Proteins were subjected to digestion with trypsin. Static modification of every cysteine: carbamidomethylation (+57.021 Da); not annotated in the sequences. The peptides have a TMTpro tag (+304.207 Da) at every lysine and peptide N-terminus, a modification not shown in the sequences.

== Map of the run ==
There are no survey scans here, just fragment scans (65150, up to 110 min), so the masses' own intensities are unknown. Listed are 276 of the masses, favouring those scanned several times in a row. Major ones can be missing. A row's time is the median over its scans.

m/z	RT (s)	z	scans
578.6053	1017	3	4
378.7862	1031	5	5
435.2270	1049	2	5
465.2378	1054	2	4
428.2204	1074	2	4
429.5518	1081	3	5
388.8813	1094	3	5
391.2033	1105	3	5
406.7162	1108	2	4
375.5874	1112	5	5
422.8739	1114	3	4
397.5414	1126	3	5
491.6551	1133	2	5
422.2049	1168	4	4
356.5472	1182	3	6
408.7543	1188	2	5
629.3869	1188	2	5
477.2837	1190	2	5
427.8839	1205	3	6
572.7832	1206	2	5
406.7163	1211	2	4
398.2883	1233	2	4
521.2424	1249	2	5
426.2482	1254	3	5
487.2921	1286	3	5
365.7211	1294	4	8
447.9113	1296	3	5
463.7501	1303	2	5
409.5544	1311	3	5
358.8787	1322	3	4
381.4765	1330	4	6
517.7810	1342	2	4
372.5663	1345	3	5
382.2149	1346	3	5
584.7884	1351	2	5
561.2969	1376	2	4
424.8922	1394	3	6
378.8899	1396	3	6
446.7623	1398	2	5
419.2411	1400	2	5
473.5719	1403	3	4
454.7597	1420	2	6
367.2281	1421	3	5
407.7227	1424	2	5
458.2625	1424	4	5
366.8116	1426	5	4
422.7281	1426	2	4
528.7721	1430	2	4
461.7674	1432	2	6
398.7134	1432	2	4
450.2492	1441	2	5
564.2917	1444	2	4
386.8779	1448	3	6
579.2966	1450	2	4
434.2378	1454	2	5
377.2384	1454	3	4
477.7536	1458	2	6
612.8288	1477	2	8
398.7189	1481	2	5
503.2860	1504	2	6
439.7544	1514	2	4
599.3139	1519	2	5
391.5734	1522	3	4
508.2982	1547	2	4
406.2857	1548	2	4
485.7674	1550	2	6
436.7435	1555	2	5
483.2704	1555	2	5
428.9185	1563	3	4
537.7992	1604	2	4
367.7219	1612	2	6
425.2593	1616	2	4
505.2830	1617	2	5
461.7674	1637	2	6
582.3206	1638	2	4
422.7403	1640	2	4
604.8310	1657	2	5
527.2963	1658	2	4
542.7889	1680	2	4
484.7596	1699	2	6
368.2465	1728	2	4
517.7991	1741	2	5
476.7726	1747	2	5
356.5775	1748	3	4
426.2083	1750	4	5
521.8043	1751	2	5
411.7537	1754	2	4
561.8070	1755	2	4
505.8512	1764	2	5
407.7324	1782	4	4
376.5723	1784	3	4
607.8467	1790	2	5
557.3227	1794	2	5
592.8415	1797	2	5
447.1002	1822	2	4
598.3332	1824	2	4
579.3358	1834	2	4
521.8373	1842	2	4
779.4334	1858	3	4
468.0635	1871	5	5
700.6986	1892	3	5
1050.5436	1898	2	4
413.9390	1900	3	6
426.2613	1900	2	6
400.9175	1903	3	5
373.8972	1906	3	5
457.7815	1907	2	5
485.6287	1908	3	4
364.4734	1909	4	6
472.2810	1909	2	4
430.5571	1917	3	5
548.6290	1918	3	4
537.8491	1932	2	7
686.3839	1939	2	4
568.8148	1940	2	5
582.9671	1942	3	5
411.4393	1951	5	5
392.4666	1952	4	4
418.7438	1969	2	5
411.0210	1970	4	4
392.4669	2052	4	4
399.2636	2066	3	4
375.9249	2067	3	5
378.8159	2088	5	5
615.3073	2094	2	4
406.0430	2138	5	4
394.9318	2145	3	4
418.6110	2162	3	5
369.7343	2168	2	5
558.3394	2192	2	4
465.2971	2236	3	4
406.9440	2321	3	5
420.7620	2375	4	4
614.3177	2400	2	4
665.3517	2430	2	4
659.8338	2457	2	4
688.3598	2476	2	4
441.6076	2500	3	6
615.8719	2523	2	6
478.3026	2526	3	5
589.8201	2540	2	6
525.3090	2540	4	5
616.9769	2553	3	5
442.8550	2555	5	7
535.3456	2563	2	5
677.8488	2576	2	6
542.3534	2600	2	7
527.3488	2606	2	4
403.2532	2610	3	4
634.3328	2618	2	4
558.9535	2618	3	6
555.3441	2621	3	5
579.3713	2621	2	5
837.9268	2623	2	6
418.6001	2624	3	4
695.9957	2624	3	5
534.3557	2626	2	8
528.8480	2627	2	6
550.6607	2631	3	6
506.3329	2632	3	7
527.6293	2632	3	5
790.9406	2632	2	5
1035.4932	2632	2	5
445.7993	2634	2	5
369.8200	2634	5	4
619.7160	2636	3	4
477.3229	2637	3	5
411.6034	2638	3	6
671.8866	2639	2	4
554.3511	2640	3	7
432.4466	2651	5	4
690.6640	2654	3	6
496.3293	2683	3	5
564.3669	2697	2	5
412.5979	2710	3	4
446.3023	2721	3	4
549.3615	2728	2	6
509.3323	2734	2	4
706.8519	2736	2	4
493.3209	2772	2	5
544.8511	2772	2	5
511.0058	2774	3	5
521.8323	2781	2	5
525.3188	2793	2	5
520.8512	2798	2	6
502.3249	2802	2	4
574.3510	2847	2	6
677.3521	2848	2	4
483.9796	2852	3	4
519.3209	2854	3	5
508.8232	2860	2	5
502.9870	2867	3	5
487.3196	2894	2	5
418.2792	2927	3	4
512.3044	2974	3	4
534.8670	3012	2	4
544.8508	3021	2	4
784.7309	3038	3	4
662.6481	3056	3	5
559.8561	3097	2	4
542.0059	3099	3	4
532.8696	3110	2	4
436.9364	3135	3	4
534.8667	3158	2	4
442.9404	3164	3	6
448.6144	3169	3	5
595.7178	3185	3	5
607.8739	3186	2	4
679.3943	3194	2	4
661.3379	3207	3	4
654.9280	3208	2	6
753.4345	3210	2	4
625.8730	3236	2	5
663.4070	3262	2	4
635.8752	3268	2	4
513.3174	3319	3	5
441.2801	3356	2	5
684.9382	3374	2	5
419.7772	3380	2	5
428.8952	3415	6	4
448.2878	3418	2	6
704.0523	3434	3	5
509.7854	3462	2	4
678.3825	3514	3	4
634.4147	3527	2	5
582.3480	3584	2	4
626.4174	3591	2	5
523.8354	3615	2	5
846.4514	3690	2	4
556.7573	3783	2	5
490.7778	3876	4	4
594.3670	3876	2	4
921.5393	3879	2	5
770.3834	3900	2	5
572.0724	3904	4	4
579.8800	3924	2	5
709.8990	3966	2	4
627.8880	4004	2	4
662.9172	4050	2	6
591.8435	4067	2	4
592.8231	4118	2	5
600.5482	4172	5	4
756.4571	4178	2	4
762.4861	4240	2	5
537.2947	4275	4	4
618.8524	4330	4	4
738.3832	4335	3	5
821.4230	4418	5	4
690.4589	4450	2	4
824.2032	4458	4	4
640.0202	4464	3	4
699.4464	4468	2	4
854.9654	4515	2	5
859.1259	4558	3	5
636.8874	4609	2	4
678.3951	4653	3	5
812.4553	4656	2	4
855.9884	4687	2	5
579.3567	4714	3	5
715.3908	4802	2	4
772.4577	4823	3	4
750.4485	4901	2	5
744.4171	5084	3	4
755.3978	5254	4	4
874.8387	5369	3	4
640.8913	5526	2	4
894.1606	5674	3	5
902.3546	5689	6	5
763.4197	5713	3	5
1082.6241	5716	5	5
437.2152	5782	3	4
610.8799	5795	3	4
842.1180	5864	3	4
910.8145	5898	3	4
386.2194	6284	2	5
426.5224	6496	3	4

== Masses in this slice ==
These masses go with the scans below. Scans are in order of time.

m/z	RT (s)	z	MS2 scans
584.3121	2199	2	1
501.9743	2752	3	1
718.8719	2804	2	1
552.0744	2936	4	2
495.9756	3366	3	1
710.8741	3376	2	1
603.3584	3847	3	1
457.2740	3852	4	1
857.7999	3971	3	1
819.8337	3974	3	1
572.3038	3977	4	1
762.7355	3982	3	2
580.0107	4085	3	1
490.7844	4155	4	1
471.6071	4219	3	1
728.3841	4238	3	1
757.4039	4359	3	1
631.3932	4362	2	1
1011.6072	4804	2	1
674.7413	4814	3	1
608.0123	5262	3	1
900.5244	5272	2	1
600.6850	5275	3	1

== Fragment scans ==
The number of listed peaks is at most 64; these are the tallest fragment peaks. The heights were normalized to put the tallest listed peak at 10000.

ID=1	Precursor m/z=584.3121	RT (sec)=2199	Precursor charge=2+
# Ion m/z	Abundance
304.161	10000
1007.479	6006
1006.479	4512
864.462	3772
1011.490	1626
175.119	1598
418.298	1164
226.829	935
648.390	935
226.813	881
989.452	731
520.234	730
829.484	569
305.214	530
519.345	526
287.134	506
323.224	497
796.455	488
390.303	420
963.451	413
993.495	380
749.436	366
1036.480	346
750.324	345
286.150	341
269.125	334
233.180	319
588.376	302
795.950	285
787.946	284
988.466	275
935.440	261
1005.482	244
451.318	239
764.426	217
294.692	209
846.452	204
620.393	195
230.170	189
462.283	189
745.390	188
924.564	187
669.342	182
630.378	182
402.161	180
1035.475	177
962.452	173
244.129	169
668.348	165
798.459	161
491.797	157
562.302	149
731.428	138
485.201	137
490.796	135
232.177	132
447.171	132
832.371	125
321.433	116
Peptide: LTETDQ(deam)R
Match confidence: very strong, 99%
Runners-up: nothing close
What each peak is: y2 (304.161), b5 (864.462), y1 (175.119), b1 (418.298), b3 (648.390), y4 (520.234), whole tag (305.214), b2 (519.345), y2-NH3 (287.134), a1 (390.303), b6 (993.495), b4 (749.436), y6 (750.324), y2-H2O (286.150), b5-H2O (846.452), a3 (620.393), b3-H2O (630.378), y3-NH3 (402.161), b4-H2O (731.428), int TETD (447.171)

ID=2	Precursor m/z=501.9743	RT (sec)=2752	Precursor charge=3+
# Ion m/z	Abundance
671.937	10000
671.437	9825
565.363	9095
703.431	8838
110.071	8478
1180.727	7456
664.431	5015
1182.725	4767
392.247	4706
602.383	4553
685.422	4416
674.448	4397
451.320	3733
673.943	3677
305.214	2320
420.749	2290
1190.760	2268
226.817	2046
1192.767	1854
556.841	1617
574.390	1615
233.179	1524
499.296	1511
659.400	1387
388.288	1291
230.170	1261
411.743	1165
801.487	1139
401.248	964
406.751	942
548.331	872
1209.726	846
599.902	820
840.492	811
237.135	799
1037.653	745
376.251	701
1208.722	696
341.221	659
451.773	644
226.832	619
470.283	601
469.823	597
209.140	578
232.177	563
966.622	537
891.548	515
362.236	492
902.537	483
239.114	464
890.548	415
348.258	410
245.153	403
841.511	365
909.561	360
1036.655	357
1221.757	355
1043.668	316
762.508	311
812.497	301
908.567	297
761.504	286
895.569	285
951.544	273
Peptide: SPLTHVNK
Match confidence: very strong, 99%
Runners-up: nothing close
What each peak is: y2 (565.363), b4 (703.431), immonium H (110.071), y3 (664.431), b1 (392.247), b3 (602.383), b4-H2O (685.422), y1 (451.320), whole tag (305.214), b5++ (420.749), y7++ (556.841), a3 (574.390), b5-H2O++ (411.743), y4 (801.487), y4++ (401.248), y2-NH3 (548.331), b5 (840.492), int HV (237.135), y5++ (451.773), b6++ (470.283), int HV-CO (209.140), y5 (902.537), int TH (239.114), a5 (812.497)

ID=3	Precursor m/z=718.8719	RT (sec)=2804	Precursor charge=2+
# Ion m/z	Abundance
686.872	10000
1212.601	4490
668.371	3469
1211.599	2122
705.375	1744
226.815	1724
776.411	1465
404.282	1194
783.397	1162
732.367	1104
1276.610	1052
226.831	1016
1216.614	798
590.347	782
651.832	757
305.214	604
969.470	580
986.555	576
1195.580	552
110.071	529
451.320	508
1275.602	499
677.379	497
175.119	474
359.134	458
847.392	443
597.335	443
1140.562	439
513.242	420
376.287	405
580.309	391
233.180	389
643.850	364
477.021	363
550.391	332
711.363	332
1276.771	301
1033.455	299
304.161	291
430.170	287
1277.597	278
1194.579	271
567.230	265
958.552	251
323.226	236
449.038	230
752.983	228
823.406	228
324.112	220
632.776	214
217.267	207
Peptide: VADDAPLM(ox)ER
Match confidence: very strong, 99%
Runners-up: nothing close
What each peak is: parent-CH4SO++ (686.872), y6-CH4SO (668.371), b4 (705.375), b5 (776.411), b1 (404.282), y7-CH4SO (783.397), y6 (732.367), b3 (590.347), whole tag (305.214), b7 (986.555), a4 (677.379), y1 (175.119), y7 (847.392), y5-CH4SO (597.335), a1 (376.287), y9 (1033.455), y2 (304.161), a7 (958.552)

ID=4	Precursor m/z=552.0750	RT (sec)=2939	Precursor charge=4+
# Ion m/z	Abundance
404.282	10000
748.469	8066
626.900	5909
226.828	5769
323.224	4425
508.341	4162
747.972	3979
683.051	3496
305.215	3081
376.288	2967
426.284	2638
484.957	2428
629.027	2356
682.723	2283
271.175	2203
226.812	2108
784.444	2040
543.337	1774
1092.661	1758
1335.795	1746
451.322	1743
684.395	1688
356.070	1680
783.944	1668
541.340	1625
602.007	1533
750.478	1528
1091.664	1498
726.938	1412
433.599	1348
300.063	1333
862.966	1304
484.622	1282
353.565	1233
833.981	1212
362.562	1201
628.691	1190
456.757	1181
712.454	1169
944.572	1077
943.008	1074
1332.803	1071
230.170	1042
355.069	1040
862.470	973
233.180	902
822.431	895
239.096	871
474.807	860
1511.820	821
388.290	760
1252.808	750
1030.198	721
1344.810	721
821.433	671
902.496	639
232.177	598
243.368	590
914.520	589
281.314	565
Peptide: unidentified

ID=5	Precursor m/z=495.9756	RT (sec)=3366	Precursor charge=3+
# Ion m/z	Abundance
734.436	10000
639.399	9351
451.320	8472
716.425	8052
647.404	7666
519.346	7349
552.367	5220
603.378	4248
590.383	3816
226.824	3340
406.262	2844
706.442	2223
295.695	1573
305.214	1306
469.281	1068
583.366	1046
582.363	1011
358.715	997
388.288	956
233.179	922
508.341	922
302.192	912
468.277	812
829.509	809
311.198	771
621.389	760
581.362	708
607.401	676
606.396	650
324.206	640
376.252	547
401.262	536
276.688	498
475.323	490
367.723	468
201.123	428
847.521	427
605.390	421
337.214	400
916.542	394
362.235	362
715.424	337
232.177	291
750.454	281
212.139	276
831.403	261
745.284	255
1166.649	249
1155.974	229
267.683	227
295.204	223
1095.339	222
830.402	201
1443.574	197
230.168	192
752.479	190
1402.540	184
Peptide: TLAGSISTK
Match confidence: very strong, 99%
Runners-up: nothing close
What each peak is: b5 (734.436), y3 (639.399), y1 (451.320), b5-H2O (716.425), b4 (647.404), b2 (519.346), y2 (552.367), b3 (590.383), b1 (406.262), a5 (706.442), whole tag (305.214), b6-H2O (829.509), y3-H2O++ (311.198), y3-H2O (621.389), y2++ (276.688), int SI (201.123), b6 (847.521), b7-H2O (916.542), y2-H2O++ (267.683), y4 (752.479)

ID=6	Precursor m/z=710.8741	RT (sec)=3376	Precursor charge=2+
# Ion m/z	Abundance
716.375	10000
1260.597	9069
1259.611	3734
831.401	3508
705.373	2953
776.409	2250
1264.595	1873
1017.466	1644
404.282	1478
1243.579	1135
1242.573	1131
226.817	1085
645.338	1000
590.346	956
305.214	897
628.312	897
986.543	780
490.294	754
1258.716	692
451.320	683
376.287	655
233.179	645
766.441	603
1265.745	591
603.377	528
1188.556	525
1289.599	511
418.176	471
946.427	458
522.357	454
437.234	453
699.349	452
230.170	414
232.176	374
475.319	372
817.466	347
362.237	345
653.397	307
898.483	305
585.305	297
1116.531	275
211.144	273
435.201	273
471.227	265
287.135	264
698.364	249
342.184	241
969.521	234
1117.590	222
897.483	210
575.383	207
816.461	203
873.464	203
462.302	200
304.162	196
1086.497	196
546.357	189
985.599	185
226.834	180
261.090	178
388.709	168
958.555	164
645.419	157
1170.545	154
Compared with scan 3, this peptide measures about 16.00 Da lighter. The peaks in common include that scan's b1, b3, b4, b5, b7 and y2. Shifted by that mass: that scan's y6 to 716.375, y7 to 831.401, y9 to 1017.466.
Peptide: VADDAPLMER
Match confidence: very strong, 99%
Runners-up: nothing close
What each peak is: y6 (716.375), y7 (831.401), b4 (705.373), b5 (776.409), y9 (1017.466), b1 (404.282), y5 (645.338), b3 (590.346), whole tag (305.214), y5-NH3 (628.312), b7 (986.543), a1 (376.287), y3-NH3 (418.176), y8 (946.427), y6-NH3 (699.349), b2 (475.319), int PL (211.144), y3 (435.201), int PLME (471.227), y2-NH3 (287.135), y6-H2O (698.364), int PLM (342.184), b8 (1117.590), b6 (873.464), y2 (304.162), int ME (261.090), a7 (958.555)
Probable co-eluting peptide: GQIYMAK/2 at m/z 709.92, with y1 (451.320), b2 (490.294), y2 (522.357), b3 (603.377), y3 (653.397), b4 (766.441), y4 (816.461), b5 (897.483)

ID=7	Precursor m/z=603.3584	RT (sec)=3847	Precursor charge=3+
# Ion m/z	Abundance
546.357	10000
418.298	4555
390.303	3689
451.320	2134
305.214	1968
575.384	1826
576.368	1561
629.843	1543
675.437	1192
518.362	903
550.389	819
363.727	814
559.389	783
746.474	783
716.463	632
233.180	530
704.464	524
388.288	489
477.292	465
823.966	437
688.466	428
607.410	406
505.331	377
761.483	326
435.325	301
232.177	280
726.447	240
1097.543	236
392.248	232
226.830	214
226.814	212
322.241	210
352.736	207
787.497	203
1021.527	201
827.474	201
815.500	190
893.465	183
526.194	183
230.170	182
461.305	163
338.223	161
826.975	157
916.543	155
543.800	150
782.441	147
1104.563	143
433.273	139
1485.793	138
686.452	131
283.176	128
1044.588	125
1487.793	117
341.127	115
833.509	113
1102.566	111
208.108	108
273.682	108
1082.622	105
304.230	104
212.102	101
Peptide: SIAVAST(-h2o)MGPGVK
Match confidence: moderate, 80%
Runners-up: SIAVAS(-h2o)TMGPGVK (very weak, 5%); other (very weak, 15%)
Positional isomers that this scan does not fully resolve.
What each peak is for the first candidate: y1 (451.320), whole tag (305.214), b3 (576.368), b4 (675.437), y2 (550.389), b5 (746.474), y4 (704.464), y3 (607.410), b2 (505.331), y5 (761.483), b1 (392.248), y4++ (352.736), b6-H2O (815.500), b7 (916.543), y4-H2O (686.452), y8-H2O (1044.588), b6 (833.509), int GPG (212.102)

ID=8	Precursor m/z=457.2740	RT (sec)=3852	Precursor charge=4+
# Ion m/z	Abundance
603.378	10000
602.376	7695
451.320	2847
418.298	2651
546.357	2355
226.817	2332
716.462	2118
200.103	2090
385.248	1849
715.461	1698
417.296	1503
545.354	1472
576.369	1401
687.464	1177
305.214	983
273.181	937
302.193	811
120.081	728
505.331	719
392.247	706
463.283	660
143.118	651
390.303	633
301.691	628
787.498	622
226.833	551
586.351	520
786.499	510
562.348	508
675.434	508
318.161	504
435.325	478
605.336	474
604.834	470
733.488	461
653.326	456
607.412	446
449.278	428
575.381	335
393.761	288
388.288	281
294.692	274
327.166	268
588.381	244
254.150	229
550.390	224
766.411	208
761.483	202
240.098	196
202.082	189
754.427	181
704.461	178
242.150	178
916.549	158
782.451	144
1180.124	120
Peptide: SIAVASTMGPGVK
Match confidence: strong, 90%
Runners-up: nothing close
What each peak is: y1 (451.320), b3 (576.369), whole tag (305.214), b2 (505.331), b1 (392.247), b4 (675.434), y3 (607.412), y2 (550.390), y5 (761.483), y4 (704.461), b7-H2O (916.549)

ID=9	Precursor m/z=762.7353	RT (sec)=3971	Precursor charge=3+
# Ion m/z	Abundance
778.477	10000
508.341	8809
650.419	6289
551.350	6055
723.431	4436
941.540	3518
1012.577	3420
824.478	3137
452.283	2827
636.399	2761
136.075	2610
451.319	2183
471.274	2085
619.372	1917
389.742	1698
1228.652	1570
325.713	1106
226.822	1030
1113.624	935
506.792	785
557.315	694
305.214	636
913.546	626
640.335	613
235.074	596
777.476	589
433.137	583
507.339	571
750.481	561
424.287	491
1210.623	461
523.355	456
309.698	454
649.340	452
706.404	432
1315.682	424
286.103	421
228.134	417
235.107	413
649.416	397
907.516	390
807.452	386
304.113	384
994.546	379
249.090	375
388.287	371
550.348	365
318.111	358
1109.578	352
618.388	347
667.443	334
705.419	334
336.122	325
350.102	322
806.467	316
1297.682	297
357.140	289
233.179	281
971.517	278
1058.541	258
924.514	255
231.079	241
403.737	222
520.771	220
Peptide: FVVQYATDSM(ox)TSQGK
Match confidence: very strong, 99%
Runners-up: nothing close
What each peak is: b4 (778.477), y2 (508.341), b3 (650.419), b2 (551.350), y4 (723.431), b5 (941.540), b6 (1012.577), y5 (824.478), b1 (452.283), y3 (636.399), immonium Y (136.075), y1 (451.319), y3-NH3 (619.372), b8 (1228.652), b7 (1113.624), whole tag (305.214), a5 (913.546), int SM(ox) (235.074), a4 (750.481), a1 (424.287), y9-CH4SO (1210.623), a2 (523.355), y4-NH3 (706.404), b9 (1315.682), int TDS-H2O (286.103), int VQ (228.134), int YA (235.107), y6-CH4SO (907.516), y5-NH3 (807.452), int TDS (304.113), y7-CH4SO (994.546), int M(ox)T (249.090), int SM(ox)T-H2O (318.111), y8-CH4SO (1109.578), y3-H2O (618.388), y4-H2O (705.419), int SM(ox)T (336.122), int DSM(ox) (350.102), y5-H2O (806.467), b9-H2O (1297.682), y6 (971.517), y7 (1058.541), b5-NH3 (924.514), int M(ox)T-H2O (231.079), y5-H2O++ (403.737), y7-H2O++ (520.771)

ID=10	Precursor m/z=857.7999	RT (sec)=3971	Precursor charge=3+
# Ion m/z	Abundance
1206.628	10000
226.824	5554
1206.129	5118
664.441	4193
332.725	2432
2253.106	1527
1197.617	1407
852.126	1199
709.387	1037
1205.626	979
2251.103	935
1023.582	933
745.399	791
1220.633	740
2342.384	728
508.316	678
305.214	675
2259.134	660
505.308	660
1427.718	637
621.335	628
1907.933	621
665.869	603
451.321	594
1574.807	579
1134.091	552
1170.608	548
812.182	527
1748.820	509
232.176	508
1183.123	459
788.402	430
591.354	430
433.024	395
Peptide: MKEFGESMPFDGKR
Match confidence: strong, 90%
Runners-up: nothing close
What each peak is: y3 (664.441), y3++ (332.725), parent-NH3+++ (852.126), b7++ (709.387), y6 (1023.582), whole tag (305.214), y10 (1427.718), y8++ (621.335), b11 (1907.933), b6++ (665.869), y11 (1574.807)

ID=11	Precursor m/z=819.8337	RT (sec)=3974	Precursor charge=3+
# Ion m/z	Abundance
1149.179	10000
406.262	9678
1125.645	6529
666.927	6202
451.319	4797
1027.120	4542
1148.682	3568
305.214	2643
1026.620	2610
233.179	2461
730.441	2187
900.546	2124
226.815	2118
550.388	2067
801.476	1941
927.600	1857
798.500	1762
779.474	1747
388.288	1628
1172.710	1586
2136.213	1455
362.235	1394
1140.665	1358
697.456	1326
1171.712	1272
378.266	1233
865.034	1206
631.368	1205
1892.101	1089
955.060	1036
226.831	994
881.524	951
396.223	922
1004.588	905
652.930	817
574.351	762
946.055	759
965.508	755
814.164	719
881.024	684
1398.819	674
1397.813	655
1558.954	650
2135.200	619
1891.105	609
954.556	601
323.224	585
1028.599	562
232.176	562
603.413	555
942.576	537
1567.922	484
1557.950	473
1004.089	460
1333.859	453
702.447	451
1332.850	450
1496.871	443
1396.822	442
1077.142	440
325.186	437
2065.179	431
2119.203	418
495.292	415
Peptide: TPAGVAVKPTETFVK
Match confidence: very strong, 99%
Runners-up: nothing close
What each peak is: b1 (406.262), y7 (1125.645), b8++ (666.927), y1 (451.319), y14++ M+1 (1027.120), whole tag (305.214), y14++ (1026.620), b5 (730.441), b7 (900.546), y2 (550.388), b6 (801.476), y4 (798.500), y8++ (779.474), y3 (697.456), a1 (378.266), b4 (631.368), b13++ M+1 (955.060), b12++ M+1 (881.524), int PAGVA (396.223), b14++ M+1 (1004.588), b3 (574.351), parent-NH3+++ (814.164), b12++ (881.024), y8 M+1 (1558.954), b13++ (954.556), y6 (1028.599), int AVK (603.413), y12++ (942.576), y8 (1557.950), b14++ (1004.089), b8 M+1 (1333.859), a5 (702.447), b8 (1332.850), int PAGV (325.186), int PAGVAV (495.292)

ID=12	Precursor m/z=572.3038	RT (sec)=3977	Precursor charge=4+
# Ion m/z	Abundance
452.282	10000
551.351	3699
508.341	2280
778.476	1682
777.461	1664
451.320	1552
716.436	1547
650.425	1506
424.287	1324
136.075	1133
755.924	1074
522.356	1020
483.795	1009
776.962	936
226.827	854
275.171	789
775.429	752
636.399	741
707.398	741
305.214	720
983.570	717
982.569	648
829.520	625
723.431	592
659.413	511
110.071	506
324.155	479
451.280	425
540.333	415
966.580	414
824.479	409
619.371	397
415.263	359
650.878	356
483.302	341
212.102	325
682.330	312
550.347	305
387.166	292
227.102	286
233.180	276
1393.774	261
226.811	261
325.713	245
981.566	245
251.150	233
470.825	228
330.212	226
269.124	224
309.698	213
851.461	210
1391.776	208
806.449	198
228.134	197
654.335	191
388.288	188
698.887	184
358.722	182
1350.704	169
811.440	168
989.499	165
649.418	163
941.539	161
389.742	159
The same neutral mass as scan 9, at another charge and at about the same time. Shared peaks include scan 9's b3, b4, b5, y1, y2, y3, y4 and y5.
Peptide: FVVQYATDSM(ox)TSQGK
Match confidence: very strong, 99%
Runners-up: nothing close
What each peak is: b1 (452.282), b2 (551.351), y2 (508.341), b4 (778.476), y1 (451.320), b3 (650.425), a1 (424.287), immonium Y (136.075), y3 (636.399), whole tag (305.214), y4 (723.431), y5 (824.479), y3-NH3 (619.371), int VQ (228.134), b5 (941.539)
Probable co-eluting peptide: FPPEPNGYLHLGHAK/4 at m/z 572.07, with y2 (522.356), y3 (659.413), y4 (716.436), b4 (775.429), y5 (829.520), y6 (966.580)

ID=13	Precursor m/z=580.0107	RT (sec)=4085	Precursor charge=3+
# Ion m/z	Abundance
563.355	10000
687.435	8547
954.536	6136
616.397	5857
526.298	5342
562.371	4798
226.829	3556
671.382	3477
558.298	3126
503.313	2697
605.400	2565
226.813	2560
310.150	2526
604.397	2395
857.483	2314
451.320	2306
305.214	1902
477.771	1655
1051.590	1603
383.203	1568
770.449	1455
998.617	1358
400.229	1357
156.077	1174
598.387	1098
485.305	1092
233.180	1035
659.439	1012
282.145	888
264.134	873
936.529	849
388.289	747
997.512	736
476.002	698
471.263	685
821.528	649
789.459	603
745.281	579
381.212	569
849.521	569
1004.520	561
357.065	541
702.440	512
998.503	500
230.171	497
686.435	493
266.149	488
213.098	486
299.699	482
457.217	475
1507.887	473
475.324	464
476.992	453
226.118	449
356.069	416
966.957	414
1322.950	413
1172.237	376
Peptide: PTLAPPSVLSAPQR
Match confidence: very strong, 99%
Runners-up: nothing close
What each peak is: b4 (687.435), y9 (954.536), b3 (616.397), y10++ (526.298), y6 (671.382), y5 (558.298), b2 (503.313), y8 (857.483), whole tag (305.214), y9++ (477.771), y10 (1051.590), y3-NH3 (383.203), y7 (770.449), y3 (400.229), b3-H2O (598.387), b2-H2O (485.305), a4 (659.439), int PPS (282.145), int PPS-H2O (264.134), y9-H2O (936.529), y4 (471.263), int PPSV (381.212), int APP (266.149), int PQ (226.118)

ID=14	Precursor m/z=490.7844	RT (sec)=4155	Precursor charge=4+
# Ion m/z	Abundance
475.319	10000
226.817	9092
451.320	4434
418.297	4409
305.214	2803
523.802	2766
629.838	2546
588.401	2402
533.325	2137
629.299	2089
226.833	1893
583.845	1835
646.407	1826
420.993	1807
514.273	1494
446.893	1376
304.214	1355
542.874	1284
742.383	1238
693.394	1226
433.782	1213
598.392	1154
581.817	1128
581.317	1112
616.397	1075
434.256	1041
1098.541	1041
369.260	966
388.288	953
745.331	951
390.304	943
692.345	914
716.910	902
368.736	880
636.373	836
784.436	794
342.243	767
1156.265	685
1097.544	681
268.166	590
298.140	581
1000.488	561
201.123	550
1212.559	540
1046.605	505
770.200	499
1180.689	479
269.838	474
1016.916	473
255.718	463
Peptide: LGINPDFYEKR
Match confidence: very strong, 99%
Runners-up: nothing close
What each peak is: b2 (475.319), b1 (418.297), whole tag (305.214), y5++ (523.802), y7++ (629.838), b3 (588.401), y2++ (304.214), y6++ M+1 (581.817), y6++ (581.317), a1 (390.304), y3++ (368.736), y5 (1046.605)

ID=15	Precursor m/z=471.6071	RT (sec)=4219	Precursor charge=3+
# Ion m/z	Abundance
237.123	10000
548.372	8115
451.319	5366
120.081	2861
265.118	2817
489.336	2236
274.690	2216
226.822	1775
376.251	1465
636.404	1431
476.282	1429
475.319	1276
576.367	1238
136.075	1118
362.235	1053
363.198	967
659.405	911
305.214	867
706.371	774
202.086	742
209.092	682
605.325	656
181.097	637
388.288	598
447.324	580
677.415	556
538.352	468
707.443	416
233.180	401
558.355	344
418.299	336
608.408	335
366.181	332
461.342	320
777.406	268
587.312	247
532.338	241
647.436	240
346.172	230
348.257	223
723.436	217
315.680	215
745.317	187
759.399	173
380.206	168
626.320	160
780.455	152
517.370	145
Peptide: ALFATEITSR
Match confidence: very strong, 99%
Runners-up: nothing close
What each peak is: immonium F (120.081), b2 (489.336), b1 (376.251), b3 (636.404), y4 (476.282), y3 (363.198), whole tag (305.214), y6 (706.371), y5 (605.325), b4 (707.443), a3 (608.408), a2 (461.342), y7 (777.406), y5-H2O (587.312), y3-NH3 (346.172), a1 (348.257), y7-H2O (759.399), y7-H2O++ (380.206)

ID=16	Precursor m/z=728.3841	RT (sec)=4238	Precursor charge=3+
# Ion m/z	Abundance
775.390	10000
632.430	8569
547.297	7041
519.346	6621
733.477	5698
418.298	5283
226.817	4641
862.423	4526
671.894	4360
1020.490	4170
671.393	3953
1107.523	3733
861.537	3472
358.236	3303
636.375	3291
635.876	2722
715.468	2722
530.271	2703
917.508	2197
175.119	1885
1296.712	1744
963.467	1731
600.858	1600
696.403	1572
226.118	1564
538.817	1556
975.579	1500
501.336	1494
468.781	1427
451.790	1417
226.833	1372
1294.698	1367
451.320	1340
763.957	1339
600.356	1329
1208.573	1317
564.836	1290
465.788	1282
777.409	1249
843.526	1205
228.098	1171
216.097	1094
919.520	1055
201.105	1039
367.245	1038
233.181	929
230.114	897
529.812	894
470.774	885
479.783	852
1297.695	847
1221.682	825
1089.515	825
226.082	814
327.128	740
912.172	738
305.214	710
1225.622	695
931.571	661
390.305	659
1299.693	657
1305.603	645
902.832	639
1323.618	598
Peptide: ITLTQNTSGTSPMPQFR
Match confidence: very strong, 99%
Runners-up: nothing close
What each peak is: y6 (775.390), b3 (632.430), y4 (547.297), b2 (519.346), b4 (733.477), b1 (418.298), y7 (862.423), y9 (1020.490), y10 (1107.523), b5 (861.537), b4-H2O (715.468), y4-NH3 (530.271), y1 (175.119), y8 (963.467), int PQ (226.118), b6 (975.579), b2-H2O (501.336), y11 (1208.573), b5-H2O (843.526), int NT (216.097), int TQ (230.114), y10-H2O (1089.515), whole tag (305.214), a1 (390.305)

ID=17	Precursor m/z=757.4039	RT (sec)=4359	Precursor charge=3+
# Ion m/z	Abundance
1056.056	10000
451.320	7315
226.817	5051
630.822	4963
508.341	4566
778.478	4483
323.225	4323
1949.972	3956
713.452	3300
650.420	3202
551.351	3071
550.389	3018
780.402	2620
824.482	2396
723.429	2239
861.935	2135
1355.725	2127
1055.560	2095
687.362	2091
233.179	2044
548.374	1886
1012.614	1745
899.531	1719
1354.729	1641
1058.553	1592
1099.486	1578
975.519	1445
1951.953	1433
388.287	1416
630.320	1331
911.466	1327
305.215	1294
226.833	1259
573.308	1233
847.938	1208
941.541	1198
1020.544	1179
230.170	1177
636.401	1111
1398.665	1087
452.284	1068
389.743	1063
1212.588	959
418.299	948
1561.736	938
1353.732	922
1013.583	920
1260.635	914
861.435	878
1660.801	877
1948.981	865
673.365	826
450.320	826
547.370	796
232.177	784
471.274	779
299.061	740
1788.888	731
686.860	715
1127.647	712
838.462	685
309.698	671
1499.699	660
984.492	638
Relative to scan 9, this peptide measures about 15.99 Da lighter. Recurring here: that scan's b3, b4, b5, y1, y2, y3, y4 and y5.
Peptide: FVVQYATDSMTSQGK
Match confidence: very strong, 99%
Runners-up: nothing close
What each peak is: y1 (451.320), y2 (508.341), b4 (778.478), b3 (650.420), b2 (551.351), y5 (824.482), y4 (723.429), whole tag (305.215), b5 (941.541), y3 (636.401), b1 (452.284)

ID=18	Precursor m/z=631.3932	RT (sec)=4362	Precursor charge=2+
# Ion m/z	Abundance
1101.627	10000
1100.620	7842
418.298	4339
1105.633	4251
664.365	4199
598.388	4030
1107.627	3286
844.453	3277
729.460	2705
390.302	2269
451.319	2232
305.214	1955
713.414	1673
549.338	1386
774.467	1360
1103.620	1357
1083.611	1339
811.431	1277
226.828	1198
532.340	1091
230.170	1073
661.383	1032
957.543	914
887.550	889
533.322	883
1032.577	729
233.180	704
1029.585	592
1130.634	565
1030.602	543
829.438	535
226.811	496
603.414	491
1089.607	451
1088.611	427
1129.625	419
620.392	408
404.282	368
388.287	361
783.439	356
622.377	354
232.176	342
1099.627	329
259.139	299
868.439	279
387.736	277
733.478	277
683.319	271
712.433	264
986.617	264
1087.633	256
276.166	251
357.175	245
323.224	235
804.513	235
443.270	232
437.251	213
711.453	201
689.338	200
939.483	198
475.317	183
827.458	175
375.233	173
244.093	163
Peptide: IDQLLVTR
Match confidence: strong, 90%
Runners-up: LDQLLVTR (very weak, 5%)
The I/L forms fit the peaks equally well.
What each peak is for the first candidate: b1 (418.298), y6 (729.460), a1 (390.302), whole tag (305.214), b4 (774.467), b3 (661.383), b5 (887.550), b2 (533.322), y2-NH3 (259.139), y6-NH3 (712.433), b6 (986.617), y2 (276.166), y6-H2O (711.453), y7-NH3 (827.458), y3 (375.233)

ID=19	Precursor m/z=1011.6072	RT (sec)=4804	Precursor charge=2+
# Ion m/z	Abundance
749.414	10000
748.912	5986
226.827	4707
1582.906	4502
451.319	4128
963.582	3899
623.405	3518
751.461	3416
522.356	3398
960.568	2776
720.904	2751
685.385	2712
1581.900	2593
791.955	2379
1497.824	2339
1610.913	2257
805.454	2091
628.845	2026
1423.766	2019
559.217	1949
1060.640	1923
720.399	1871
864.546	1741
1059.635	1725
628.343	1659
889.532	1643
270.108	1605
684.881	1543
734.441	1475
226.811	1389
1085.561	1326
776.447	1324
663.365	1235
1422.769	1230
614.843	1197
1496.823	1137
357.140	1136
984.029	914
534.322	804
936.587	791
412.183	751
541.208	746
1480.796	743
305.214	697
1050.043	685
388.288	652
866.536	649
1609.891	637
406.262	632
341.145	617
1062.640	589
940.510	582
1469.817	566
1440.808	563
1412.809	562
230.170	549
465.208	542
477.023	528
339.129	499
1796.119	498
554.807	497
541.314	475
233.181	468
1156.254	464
Peptide: TGAELLAVPGIASSK
Match confidence: very strong, 99%
Runners-up: nothing close
What each peak is: y1 (451.319), y7 (963.582), b7 (960.568), b8 M+1 (1060.640), b8 (1059.635), b6 (889.532), b5 (776.447), b4 (663.365), b3 (534.322), whole tag (305.214), y6 (866.536), b1 (406.262), y8 (1062.640)
Probable co-eluting peptide: TGRPTYQFLAGIPGDSMAIQTAK/3 at m/z 1011.22, with y2 (522.356), y3 (623.405), y4 (751.461), y5 (864.546), b11 (1496.823)

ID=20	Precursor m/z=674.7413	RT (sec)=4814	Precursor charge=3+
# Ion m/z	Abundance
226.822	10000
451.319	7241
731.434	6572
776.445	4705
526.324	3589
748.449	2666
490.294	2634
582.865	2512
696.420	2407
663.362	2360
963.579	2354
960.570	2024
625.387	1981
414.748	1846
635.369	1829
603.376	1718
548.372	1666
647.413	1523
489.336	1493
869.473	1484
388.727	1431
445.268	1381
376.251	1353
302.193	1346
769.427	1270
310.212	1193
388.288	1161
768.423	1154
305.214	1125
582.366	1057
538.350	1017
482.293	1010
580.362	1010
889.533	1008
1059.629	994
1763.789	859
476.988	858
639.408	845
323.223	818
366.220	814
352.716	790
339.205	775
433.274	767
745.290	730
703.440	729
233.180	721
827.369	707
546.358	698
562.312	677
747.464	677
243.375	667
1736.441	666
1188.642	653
Same neutral mass as scan 19, in a different charge state and at about the same time. Recurring here: that scan's b4, b5, b6, b7, b8, y1 and y7.
Peptide: TGAELLAVPGIASSK
Match confidence: very strong, 99%
Runners-up: nothing close
What each peak is: y1 (451.319), b5 (776.445), a5 (748.449), y4 (696.420), b4 (663.362), y7 (963.579), b7 (960.570), y3 (625.387), a4 (635.369), b2-H2O (445.268), whole tag (305.214), y2 (538.350), y7++ (482.293), b6 (889.533), b8 (1059.629), int PGIA (339.205)
Probable co-eluting peptide: ANLQPVLITGMEK/3 at m/z 674.74, with b2 (490.294), y2 (580.362), b3 (603.376), b4 (731.434), y4 (768.423), y5 (869.473)

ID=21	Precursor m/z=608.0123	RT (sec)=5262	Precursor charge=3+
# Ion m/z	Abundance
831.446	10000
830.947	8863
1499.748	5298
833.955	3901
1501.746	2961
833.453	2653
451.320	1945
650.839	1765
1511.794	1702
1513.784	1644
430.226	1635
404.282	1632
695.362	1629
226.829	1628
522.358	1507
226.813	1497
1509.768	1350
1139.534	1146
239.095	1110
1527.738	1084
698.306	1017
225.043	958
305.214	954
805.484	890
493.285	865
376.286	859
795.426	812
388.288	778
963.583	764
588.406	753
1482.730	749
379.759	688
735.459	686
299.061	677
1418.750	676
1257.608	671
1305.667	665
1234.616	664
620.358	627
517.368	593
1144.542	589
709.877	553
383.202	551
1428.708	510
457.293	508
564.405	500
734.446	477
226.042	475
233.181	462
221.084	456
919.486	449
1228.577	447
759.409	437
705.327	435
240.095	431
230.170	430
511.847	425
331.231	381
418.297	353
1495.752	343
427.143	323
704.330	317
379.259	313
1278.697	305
Peptide: VLAFLDAEDAK with a sodium ion in place of a proton (+21.982 Da); the site is not settled
Match confidence: strong, 90%
Runners-up: nothing close
What each peak is: y1 (451.320), y5++ (430.226), b1 (404.282), y2 (522.358), whole tag (305.214), a1 (376.286), b6 (963.583), b3 (588.406), y10 (1418.750), y9 (1305.667), y8 (1234.616), y3-NH3 (620.358), b2 (517.368), y10++ (709.877)

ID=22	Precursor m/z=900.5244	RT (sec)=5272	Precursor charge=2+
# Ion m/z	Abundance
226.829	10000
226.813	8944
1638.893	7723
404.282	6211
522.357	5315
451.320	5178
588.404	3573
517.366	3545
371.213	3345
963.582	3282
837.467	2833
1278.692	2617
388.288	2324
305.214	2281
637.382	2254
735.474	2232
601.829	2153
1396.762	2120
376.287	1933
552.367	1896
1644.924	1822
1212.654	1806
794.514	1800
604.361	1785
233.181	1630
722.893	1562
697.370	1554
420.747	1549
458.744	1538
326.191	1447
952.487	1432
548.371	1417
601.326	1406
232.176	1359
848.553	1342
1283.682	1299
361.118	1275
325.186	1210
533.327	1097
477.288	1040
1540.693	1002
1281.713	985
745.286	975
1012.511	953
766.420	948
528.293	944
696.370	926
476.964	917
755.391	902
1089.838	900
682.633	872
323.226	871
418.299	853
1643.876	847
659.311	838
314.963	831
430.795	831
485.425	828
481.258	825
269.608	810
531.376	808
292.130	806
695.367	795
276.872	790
Compared with scan 21, the neutral mass is about 21.98 Da lighter. Shared peaks include scan 21's b1, b2, b3, b6, y1 and y2. Shifted by that mass: that scan's y8 to 1212.654, y9 to 1283.682, y10 to 1396.762.
Peptide: VLAFLDAEDAK
Match confidence: very strong, 99%
Runners-up: nothing close
What each peak is: b1 (404.282), y2 (522.357), y1 (451.320), b3 (588.404), b2 (517.366), b6 (963.582), y5 (837.467), b9 (1278.692), whole tag (305.214), y3 (637.382), b4 (735.474), y10 (1396.762), a1 (376.287), y8 (1212.654), y6 (952.487), b5 (848.553), y9 (1283.682), y4 (766.420)

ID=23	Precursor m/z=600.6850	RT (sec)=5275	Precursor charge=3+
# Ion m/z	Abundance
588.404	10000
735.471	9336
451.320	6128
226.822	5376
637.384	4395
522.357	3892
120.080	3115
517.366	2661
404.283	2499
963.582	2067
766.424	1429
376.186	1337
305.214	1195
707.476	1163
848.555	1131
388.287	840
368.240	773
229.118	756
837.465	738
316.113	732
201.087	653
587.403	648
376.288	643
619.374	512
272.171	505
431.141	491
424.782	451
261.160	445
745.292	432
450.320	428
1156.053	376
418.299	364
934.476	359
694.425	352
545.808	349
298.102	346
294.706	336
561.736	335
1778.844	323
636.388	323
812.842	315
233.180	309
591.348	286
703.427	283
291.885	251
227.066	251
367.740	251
The same neutral mass as scan 22, at another charge and at about the same time. Shared peaks include that scan's b4, b5, b6, y1, y2, y3, y4 and y5.
Peptide: VLAFLDAEDAK
Match confidence: very strong, 99%
Runners-up: nothing close
What each peak is: b3 (588.404), b4 (735.471), y1 (451.320), y3 (637.384), y2 (522.357), immonium F (120.080), b2 (517.366), b1 (404.283), b6 (963.582), y4 (766.424), int FLD (376.186), whole tag (305.214), a4 (707.476), b5 (848.555), int LD (229.118), y5 (837.465), int DAE (316.113), int AE (201.087), a1 (376.288), y3-H2O (619.374), int DAED (431.141), int FL (261.160), y6-H2O (934.476), int DAE-H2O (298.102)

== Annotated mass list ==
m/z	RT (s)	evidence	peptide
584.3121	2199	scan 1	LTETDQ(deam)R
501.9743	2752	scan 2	SPLTHVNK
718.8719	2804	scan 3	VADDAPLM(ox)ER
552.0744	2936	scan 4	unassigned
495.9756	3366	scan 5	TLAGSISTK
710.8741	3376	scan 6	VADDAPLMER
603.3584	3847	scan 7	SIAVAST(-h2o)MGPGVK (site uncertain)
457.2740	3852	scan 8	SIAVASTMGPGVK
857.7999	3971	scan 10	MKEFGESMPFDGKR
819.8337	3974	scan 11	TPAGVAVKPTETFVK
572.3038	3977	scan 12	FVVQYATDSM(ox)TSQGK
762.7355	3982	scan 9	FVVQYATDSM(ox)TSQGK
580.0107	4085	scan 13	PTLAPPSVLSAPQR
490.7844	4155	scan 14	LGINPDFYEKR
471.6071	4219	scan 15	ALFATEITSR
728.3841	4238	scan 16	ITLTQNTSGTSPMPQFR
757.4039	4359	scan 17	FVVQYATDSMTSQGK
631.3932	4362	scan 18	IDQLLVTR
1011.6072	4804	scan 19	TGAELLAVPGIASSK
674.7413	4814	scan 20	TGAELLAVPGIASSK
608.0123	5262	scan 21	VLAFLDAEDAK + a sodium ion in place of a proton (+21.982 Da) (site open)
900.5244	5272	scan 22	VLAFLDAEDAK
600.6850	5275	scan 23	VLAFLDAEDAK